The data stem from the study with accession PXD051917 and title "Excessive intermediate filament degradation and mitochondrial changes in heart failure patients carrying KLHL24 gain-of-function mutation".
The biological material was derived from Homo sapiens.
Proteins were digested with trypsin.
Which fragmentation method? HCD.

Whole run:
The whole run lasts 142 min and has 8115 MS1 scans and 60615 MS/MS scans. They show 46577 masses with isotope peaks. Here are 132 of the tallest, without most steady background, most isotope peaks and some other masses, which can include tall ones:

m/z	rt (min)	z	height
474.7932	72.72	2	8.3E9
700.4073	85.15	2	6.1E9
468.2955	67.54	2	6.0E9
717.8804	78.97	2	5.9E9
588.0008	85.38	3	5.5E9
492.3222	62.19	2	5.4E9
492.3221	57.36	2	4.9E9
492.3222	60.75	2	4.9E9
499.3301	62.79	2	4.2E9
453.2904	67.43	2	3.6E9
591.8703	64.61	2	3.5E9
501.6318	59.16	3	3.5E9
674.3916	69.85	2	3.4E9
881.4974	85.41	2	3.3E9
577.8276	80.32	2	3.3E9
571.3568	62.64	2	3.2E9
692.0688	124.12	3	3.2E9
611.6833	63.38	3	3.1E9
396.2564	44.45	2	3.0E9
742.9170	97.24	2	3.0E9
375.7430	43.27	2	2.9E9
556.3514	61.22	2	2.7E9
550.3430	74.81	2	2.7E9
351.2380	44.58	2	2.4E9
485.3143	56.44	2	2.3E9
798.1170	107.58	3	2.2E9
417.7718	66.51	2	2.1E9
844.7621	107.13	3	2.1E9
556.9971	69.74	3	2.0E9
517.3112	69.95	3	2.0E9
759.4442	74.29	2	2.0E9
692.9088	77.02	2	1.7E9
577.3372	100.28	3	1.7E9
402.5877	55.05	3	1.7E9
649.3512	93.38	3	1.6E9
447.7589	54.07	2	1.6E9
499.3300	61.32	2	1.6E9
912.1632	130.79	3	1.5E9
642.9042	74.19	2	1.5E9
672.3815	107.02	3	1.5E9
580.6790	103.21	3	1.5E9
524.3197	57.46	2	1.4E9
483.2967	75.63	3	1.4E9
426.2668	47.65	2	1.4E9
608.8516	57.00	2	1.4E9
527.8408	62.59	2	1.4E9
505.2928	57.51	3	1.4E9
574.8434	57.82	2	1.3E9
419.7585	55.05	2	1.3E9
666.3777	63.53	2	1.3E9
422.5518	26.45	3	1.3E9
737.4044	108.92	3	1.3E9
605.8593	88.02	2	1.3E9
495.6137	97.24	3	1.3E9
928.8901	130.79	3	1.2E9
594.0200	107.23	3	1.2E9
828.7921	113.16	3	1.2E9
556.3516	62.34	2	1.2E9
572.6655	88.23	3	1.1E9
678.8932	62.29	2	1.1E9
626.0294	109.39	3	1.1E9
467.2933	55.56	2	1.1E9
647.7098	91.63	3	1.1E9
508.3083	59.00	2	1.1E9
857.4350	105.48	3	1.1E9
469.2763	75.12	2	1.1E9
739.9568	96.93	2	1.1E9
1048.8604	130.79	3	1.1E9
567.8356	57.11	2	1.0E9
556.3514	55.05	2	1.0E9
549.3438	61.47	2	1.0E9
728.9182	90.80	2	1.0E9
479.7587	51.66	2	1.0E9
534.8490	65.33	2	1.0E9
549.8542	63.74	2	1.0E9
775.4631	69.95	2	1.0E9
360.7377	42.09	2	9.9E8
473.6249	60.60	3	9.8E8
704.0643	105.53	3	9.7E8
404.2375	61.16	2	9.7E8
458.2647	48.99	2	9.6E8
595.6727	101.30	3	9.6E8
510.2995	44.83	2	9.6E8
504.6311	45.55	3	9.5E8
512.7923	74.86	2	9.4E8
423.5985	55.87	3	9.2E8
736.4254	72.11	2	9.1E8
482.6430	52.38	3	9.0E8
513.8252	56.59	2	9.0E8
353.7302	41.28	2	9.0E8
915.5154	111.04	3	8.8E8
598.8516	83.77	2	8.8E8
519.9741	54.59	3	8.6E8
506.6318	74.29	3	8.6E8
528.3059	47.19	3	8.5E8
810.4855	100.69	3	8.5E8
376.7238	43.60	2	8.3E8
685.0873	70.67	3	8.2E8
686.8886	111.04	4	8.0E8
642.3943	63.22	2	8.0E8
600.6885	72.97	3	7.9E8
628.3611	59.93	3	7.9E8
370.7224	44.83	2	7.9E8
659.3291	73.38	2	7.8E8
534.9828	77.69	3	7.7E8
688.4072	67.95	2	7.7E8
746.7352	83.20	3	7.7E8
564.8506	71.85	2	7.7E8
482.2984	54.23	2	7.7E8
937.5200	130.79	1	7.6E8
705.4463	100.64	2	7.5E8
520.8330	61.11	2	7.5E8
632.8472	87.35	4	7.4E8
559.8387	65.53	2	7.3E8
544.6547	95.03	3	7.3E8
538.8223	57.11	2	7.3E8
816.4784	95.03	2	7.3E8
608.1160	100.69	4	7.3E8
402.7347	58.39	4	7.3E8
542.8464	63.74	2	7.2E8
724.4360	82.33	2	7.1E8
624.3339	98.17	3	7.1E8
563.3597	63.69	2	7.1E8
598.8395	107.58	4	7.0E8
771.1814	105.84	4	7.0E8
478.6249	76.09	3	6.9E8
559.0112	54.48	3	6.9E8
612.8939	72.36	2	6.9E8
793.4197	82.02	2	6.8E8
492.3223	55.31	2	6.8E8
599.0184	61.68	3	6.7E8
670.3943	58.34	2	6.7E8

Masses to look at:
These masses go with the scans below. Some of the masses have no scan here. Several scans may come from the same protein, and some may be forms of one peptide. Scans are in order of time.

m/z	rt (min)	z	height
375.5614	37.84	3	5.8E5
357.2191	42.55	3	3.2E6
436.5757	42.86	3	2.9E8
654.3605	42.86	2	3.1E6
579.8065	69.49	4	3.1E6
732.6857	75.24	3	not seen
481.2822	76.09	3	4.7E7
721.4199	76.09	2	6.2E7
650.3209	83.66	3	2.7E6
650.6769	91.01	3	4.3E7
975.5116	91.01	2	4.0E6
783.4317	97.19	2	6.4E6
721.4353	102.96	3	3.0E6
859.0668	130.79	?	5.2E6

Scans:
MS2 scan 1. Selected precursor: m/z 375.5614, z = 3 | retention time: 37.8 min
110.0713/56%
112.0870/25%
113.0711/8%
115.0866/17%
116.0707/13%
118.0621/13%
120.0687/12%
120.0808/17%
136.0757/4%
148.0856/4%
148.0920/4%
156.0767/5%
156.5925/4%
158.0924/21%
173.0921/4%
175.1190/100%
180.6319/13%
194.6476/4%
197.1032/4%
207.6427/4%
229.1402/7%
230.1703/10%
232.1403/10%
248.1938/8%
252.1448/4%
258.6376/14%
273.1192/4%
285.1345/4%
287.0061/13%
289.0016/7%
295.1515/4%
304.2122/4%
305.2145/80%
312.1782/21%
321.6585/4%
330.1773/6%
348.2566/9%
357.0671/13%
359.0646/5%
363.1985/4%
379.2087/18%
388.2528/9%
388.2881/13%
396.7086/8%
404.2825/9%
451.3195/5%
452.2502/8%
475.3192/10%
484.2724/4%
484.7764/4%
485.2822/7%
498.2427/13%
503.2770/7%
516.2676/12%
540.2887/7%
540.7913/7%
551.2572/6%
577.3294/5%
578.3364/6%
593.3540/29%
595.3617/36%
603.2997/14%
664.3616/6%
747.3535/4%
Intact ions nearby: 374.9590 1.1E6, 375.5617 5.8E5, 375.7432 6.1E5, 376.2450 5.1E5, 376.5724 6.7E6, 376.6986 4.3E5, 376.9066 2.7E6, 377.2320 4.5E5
Putative peptide: unassigned

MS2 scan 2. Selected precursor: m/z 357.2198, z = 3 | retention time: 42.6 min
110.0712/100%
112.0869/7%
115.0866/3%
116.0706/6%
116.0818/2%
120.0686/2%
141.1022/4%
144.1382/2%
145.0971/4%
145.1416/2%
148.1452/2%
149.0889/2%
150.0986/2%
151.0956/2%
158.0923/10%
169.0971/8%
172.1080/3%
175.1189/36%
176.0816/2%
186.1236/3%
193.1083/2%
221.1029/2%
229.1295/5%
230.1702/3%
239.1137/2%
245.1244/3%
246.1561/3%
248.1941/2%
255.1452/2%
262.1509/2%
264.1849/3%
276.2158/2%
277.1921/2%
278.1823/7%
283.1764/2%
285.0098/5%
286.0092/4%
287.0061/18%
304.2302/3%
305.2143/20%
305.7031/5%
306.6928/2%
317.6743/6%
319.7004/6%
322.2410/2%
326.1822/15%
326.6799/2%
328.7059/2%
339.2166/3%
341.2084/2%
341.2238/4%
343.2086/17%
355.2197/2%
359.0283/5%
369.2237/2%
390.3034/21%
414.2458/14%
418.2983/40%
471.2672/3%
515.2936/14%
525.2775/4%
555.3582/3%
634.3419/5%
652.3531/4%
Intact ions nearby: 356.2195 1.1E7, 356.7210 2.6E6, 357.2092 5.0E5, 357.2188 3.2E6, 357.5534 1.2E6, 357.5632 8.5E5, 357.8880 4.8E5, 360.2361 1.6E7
Putative peptide: (tmtpro)-IHTAPAR, probability 99%
Peak labels: 110.0712: H immonium | 418.2983: b1 | 175.1189: y1 | 390.3034: a1 | 305.2143: cleaved tag | 343.2086: y3 | 326.1822: y3-NH3 | 515.2936: y5 | 414.2458: y4 | 158.0923: y1-NH3 | 169.0971: internal AP | 278.1823: b2^2 | 112.0869: R-NH3 immonium | 319.7004: b3-H2O^2 | 317.6743: y6-H2O^2 | 229.1295: y2-NH3 | 634.3419: y6-H2O | 141.1022: internal AP-CO | 652.3531: y6 | 172.1080: y3^2 | 246.1561: y2 | 555.3582: b2 | 355.2197: b4-H2O^2 | 239.1137: internal HT | 328.7059: b3^2 | 326.6799: y6^2 | 221.1029: internal HT-H2O

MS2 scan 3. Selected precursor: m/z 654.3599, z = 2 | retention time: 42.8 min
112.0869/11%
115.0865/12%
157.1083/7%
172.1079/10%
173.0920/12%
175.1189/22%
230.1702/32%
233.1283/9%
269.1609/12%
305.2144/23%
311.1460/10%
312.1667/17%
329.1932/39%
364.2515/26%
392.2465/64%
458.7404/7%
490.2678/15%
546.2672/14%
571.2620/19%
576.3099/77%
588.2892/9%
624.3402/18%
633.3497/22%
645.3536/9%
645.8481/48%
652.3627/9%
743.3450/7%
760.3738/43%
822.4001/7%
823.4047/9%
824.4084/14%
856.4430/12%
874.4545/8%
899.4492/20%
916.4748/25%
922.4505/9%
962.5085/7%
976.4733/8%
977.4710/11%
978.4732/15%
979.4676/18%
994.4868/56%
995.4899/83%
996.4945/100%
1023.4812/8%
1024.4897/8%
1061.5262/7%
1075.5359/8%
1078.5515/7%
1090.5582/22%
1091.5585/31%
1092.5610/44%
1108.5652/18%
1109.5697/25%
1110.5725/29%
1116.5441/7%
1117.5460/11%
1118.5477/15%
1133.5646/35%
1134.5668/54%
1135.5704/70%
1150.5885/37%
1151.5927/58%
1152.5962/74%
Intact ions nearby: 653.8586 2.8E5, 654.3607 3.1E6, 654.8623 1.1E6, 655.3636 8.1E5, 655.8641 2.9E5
Putative peptide: (tmtpro)-SPYGGGRPGR, probability 90%
Peak labels: 392.2465: b1 | 645.8481: p-NH3^2 | 329.1932: y3 | 364.2515: a1 | 916.4748: y9 | 305.2144: cleaved tag | 175.1189: y1 | 899.4492: y9-NH3 | 312.1667: y3-NH3 | 490.2678: b7^2 | 112.0869: R-NH3 immonium | 645.3536: p-H2O^2 | 652.3627: b3 | 157.1083: y1-H2O | 962.5085: b7-NH3 | 458.7404: y9^2

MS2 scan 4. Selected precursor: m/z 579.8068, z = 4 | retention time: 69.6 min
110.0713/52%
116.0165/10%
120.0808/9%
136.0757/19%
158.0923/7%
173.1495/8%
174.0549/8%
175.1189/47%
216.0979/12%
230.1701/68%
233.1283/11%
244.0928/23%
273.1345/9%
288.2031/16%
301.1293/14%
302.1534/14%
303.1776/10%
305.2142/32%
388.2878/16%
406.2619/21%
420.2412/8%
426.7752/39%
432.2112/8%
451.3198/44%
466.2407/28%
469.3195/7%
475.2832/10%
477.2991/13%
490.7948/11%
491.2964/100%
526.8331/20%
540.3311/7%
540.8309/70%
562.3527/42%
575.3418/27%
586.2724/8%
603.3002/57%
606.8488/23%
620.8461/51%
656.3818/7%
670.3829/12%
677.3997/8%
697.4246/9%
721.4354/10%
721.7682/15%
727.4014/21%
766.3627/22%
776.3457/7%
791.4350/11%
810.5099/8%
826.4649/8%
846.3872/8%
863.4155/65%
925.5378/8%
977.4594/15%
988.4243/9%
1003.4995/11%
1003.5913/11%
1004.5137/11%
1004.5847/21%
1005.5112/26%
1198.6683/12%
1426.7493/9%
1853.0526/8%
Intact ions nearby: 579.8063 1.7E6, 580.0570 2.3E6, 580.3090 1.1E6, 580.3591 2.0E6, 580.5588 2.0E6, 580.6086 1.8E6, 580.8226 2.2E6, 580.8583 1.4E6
Putative peptide: (tmtpro)-K(tmtpro)DEVC(cam)VNPYHYQR, probability 99%
Peak labels: 491.2964: b3^2 | 540.8309: b4^2 | 863.4155: y6 | 603.3002: y4 | 110.0713: H immonium | 620.8461: b5^2 | 175.1189: y1 | 426.7752: b2^2 | 305.2142: cleaved tag | 466.2407: y3 | 766.3627: y5 | 727.4014: b7^2 | 136.0757: Y immonium | 977.4594: y7 | 302.1534: y4^2 | 301.1293: internal YH | 670.3829: b6^2 | 303.1776: y2 | 273.1345: internal YH-CO | 432.2112: y6^2 | 586.2724: y4-NH3 | 846.3872: y6-NH3 | 158.0923: y1-NH3

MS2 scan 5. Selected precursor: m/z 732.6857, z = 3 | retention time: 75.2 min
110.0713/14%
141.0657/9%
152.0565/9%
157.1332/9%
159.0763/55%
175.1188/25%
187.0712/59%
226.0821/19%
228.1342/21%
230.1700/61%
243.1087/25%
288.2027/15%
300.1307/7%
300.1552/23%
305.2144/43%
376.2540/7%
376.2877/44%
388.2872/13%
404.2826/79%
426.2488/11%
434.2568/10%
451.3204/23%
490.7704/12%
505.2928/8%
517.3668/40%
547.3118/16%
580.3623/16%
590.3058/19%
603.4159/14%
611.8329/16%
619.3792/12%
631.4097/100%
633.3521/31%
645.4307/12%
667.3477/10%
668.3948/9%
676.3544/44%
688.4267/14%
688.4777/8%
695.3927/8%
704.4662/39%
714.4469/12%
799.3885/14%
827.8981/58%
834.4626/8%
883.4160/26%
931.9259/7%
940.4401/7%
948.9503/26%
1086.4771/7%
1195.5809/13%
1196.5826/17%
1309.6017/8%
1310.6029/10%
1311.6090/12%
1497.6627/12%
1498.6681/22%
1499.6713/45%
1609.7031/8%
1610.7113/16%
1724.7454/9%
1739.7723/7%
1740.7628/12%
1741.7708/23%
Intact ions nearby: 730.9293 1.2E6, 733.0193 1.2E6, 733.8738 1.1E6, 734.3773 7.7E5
Putative peptide: DAINQGMDEELERDEK(tmtpro), probability 99%
Peak labels: 187.0712: b2 | 827.8981: y11^2 | 159.0763: a2 | 676.3544: y8^2 | 305.2144: cleaved tag | 883.4160: y12-NH3^2 | 948.9503: y13^2 | 451.3204: y1 | 300.1552: b3 | 580.3623: y2 | 547.3118: y6^2 | 611.8329: y7^2 | 799.3885: y10^2 | 490.7704: y5^2 | 426.2488: y4^2 | 667.3477: y8-H2O^2 | 695.3927: y3 | 834.4626: y4-NH3 | 940.4401: y13-NH3^2 | 300.1307: internal NQG

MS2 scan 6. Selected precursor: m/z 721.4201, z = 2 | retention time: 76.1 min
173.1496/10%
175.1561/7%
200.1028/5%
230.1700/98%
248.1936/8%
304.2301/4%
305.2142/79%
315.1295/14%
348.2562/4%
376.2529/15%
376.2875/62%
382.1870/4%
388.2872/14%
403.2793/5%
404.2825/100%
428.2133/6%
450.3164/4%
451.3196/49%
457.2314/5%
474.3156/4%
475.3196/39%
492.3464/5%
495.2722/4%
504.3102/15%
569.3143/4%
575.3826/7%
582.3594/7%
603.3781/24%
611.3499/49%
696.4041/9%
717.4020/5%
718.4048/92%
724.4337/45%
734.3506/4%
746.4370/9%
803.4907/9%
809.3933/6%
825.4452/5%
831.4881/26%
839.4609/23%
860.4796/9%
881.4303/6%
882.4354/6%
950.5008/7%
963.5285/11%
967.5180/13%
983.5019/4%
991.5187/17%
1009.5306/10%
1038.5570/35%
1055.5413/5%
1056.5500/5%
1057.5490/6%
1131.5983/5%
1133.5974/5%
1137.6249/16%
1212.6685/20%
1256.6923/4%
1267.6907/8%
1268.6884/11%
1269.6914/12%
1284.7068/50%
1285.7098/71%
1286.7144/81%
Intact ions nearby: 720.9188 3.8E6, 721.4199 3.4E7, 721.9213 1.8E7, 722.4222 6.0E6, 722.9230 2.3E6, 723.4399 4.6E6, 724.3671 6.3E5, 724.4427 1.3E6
Putative peptide: (tmtpro)-VAQDLC(cam)K(tmtpro), probability 99%
Peak labels: 404.2825: b1 | 718.4048: b4 | 305.2142: cleaved tag | 376.2875: a1 | 611.3499: y2 | 451.3196: y1 | 724.4337: y3 | 475.3196: b2 | 1038.5570: y6 | 831.4881: b5 | 603.3781: b3 | 839.4609: y4 | 991.5187: b6 | 315.1295: internal AQD | 967.5180: y5 | 963.5285: a6 | 803.4907: a5 | 950.5008: y5-NH3 | 575.3826: a3 | 428.2133: internal AQDL | 200.1028: internal AQ

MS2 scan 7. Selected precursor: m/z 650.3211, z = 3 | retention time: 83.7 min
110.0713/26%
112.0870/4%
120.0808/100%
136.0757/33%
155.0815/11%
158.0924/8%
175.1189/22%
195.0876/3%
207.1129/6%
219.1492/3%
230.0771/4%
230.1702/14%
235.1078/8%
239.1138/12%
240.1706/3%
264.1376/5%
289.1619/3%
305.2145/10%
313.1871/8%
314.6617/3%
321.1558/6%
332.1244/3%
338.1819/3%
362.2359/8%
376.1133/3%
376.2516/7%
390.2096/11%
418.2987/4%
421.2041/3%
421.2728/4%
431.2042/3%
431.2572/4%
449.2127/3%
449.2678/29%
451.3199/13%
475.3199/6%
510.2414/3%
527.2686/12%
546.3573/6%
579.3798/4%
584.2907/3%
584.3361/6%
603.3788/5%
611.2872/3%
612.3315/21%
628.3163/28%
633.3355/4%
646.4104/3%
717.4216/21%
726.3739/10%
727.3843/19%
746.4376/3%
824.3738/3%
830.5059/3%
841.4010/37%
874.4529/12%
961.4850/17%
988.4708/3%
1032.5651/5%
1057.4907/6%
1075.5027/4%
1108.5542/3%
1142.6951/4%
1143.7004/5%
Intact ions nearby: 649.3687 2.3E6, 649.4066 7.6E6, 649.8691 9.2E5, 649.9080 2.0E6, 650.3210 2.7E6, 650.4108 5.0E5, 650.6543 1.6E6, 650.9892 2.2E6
Putative peptide: (tmtpro)-GSYNDFSFVTHTNR, probability 99%
Peak labels: 120.0808: F immonium | 841.4010: b5 | 136.0757: Y immonium | 449.2678: b2 | 628.3163: y5 | 110.0713: H immonium | 175.1189: y1 | 612.3315: b3 | 727.3843: y6 | 961.4850: y8 | 527.2686: y4 | 239.1138: internal TH | 874.4529: y7 | 390.2096: y3 | 726.3739: b4 | 305.2145: cleaved tag | 235.1078: internal FS | 362.2359: b1 | 158.0924: y1-NH3 | 1057.4907: b7-H2O | 207.1129: internal FS-CO | 584.3361: a3 | 264.1376: y4^2 | 230.0771: internal ND | 431.2572: b2-H2O | 421.2728: a2 | 1075.5027: b7 | 112.0870: R-NH3 immonium | 510.2414: y4-NH3 | 1108.5542: y9 | 289.1619: y2 | 338.1819: internal VTH | 314.6617: y5^2 | 988.4708: b6 | 611.2872: y5-NH3 | 824.3738: b5-NH3

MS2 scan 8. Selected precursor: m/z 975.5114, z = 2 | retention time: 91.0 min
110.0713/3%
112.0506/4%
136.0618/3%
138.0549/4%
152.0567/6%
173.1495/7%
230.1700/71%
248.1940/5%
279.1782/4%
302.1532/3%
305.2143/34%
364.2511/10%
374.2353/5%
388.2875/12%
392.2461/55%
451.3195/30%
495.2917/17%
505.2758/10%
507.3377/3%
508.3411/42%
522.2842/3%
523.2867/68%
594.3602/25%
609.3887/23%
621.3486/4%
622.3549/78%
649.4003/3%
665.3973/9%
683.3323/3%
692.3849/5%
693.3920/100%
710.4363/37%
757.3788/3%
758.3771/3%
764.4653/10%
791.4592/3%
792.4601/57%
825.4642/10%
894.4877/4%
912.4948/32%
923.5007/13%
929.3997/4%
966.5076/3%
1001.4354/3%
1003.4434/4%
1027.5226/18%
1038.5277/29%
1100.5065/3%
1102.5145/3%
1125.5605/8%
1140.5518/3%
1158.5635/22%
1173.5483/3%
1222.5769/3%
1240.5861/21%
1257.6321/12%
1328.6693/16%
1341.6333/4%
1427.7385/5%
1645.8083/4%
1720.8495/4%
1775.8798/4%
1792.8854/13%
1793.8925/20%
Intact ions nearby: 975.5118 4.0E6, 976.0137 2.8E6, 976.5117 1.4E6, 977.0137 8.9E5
Putative peptide: (tmtpro)-SMVAVMDSDTTGK(tmtpro), probability 99%
Peak labels: 693.3920: b4 | 622.3549: b3 | 523.2867: b2 | 792.4601: b5 | 392.2461: b1 | 508.3411: y2 | 710.4363: y4 | 305.2143: cleaved tag | 912.4948: y6 | 451.3195: y1 | 1038.5277: b7 | 594.3602: a3 | 609.3887: y3 | 1158.5635: y8 | 1240.5861: b9 | 1027.5226: y7 | 495.2917: a2 | 1328.6693: y10 | 923.5007: b6 | 1257.6321: y9 | 505.2758: b2-H2O | 764.4653: a5 | 364.2511: a1 | 825.4642: y5 | 665.3973: a4 | 1125.5605: b8 | 1427.7385: y11 | 1341.6333: b10 | 894.4877: y6-H2O | 302.1532: internal MVA | 1222.5769: b9-H2O | 1140.5518: y8-H2O | 966.5076: p-H2O^2

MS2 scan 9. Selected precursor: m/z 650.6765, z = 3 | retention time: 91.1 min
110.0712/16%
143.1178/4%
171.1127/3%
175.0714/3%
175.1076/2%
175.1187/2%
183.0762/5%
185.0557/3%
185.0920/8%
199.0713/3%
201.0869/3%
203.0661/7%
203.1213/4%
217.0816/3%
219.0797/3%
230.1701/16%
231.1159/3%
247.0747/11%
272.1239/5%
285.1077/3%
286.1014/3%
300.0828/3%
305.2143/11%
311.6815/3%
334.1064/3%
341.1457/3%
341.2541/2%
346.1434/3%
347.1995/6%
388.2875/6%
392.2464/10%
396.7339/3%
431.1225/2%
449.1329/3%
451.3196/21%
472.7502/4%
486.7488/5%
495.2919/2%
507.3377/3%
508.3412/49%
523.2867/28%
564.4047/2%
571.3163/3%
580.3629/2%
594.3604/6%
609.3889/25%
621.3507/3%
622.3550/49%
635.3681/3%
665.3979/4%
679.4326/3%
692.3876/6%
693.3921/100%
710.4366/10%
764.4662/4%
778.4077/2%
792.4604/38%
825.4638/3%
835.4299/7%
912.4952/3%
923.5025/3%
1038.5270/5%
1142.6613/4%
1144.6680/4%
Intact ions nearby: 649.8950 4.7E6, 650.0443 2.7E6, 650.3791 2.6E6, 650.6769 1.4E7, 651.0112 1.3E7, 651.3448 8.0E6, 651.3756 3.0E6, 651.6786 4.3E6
Same neutral mass as scan 8, in a different charge state and at about the same time. The peaks in common include that scan's b6, b7, y1, y2, y3, y4, y5 and y6.
Putative peptide: (tmtpro)-SMVAVMDSDTTGK(tmtpro), probability 99%
Peak labels: 693.3921: b4 | 622.3550: b3 | 508.3412: y2 | 792.4604: b5 | 523.2867: b2 | 609.3889: y3 | 451.3196: y1 | 247.0747: internal MD | 305.2143: cleaved tag | 710.4366: y4 | 392.2464: b1 | 203.0661: internal DS | 594.3604: a3 | 1038.5270: b7 | 203.1213: internal MV-CO | 665.3979: a4 | 764.4662: a5 | 143.1178: internal VA-CO | 923.5025: b6 | 217.0816: internal DT | 175.0714: internal DS-CO | 346.1434: internal VMD | 231.1159: internal MV | 825.4638: y5 | 219.0797: internal MD-CO | 199.0713: internal DT-H2O | 171.1127: internal VA | 912.4952: y6 | 334.1064: internal MDS | 449.1329: internal MDSD | 185.0557: internal DS-H2O | 495.2919: a2

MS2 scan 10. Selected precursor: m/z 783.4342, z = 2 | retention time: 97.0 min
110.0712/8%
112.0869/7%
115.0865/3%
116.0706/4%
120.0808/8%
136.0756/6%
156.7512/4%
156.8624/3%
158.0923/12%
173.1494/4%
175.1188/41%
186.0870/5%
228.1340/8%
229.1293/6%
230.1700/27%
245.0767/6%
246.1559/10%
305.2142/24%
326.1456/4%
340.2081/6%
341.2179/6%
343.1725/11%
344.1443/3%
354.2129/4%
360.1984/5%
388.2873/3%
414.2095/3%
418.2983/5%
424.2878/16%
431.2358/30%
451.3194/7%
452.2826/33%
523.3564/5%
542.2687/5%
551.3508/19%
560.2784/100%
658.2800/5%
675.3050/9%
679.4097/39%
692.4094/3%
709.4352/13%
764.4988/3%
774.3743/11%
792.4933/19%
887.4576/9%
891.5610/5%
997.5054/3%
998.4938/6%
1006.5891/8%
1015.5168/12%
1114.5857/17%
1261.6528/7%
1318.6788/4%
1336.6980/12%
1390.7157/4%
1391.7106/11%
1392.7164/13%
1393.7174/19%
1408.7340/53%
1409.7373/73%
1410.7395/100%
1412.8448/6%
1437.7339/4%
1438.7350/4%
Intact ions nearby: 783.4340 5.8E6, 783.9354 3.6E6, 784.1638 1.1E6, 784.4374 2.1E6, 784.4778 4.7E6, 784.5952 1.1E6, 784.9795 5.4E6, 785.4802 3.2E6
Putative peptide: (tmtpro)-FVQIVDEANAR, probability 99%
Peak labels: 560.2784: y5 | 175.1188: y1 | 679.4097: b3 | 452.2826: b1 | 431.2358: y4 | 305.2142: cleaved tag | 551.3508: b2 | 792.4933: b4 | 1114.5857: y10 | 424.2878: a1 | 1015.5168: y9 | 158.0923: y1-NH3 | 343.1725: y3-NH3 | 774.3743: y7 | 246.1559: y2 | 887.4576: y8 | 675.3050: y6 | 1006.5891: b6 | 120.0808: F immonium | 228.1340: internal VQ | 112.0869: R-NH3 immonium | 229.1293: y2-NH3 | 998.4938: y9-NH3 | 245.0767: internal DE | 341.2179: internal VQI | 542.2687: y5-H2O | 891.5610: b5 | 186.0870: internal AN | 360.1984: y3 | 523.3564: a2 | 658.2800: y6-NH3 | 764.4988: a4 | 344.1443: internal VDE | 414.2095: y4-NH3 | 997.5054: y9-H2O

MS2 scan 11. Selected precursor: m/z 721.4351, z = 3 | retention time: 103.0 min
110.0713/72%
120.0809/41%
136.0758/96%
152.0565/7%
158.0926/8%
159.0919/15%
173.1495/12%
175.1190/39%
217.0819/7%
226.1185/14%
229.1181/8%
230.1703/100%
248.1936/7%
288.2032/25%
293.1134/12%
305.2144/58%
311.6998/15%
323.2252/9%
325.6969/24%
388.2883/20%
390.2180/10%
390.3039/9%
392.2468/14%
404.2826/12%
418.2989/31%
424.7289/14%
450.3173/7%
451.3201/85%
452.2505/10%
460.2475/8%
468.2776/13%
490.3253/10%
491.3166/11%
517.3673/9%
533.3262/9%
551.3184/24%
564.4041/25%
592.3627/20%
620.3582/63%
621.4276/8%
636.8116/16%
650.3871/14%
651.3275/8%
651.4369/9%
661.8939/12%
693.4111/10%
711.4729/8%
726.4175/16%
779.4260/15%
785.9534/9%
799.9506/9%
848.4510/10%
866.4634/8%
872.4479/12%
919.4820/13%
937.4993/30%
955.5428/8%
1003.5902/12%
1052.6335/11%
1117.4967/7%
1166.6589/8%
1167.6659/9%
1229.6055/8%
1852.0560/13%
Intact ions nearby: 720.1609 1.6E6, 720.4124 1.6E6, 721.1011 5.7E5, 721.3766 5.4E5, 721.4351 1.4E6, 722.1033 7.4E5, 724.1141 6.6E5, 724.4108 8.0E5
Putative peptide: (tmtpro)-LK(tmtpro)EIDDEFIK(tmtpro), probability 99%
Peak labels: 451.3201: y1 | 305.2144: cleaved tag | 120.0809: F immonium | 418.2989: b1 | 564.4041: y2 | 726.4175: b7^2 | 661.8939: b6^2 | 490.3253: b3^2 | 799.9506: b8^2 | 390.3039: a1 | 955.5428: y5 | 711.4729: y3

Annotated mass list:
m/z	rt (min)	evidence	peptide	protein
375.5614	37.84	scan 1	unknown	-
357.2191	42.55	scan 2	(tmtpro)-IHTAPAR	PISD
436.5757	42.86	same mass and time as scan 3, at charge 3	(tmtpro)-SPYGGGRPGR	RPS9
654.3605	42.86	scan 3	(tmtpro)-SPYGGGRPGR	RPS9
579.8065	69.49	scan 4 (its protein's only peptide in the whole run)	(tmtpro)-K(tmtpro)DEVC(cam)VNPYHYQR	SMAD2 (or a close relative) (rests on one peptide)
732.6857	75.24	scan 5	DAINQGMDEELERDEK(tmtpro)	PDHB
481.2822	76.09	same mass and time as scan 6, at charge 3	(tmtpro)-VAQDLC(cam)K(tmtpro)	ETFA
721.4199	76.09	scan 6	(tmtpro)-VAQDLC(cam)K(tmtpro)	ETFA
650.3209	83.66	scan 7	(tmtpro)-GSYNDFSFVTHTNR	PISD
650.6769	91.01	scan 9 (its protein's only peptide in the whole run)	(tmtpro)-SMVAVMDSDTTGK(tmtpro)	CAPNS1 (rests on one peptide)
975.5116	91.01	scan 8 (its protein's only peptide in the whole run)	(tmtpro)-SMVAVMDSDTTGK(tmtpro)	CAPNS1 (rests on one peptide)
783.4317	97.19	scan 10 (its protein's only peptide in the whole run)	(tmtpro)-FVQIVDEANAR	DUSP23 (rests on one peptide)
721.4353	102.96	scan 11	(tmtpro)-LK(tmtpro)EIDDEFIK(tmtpro)	ATL1
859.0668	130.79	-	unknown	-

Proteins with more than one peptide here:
- Scans 2 and 7: 2 peptides of Phosphatidylserine decarboxylase proenzyme, mitochondrial (PISD, Q9UG56). These scans cover residues 53-59 and 347-360 of its 409 residues.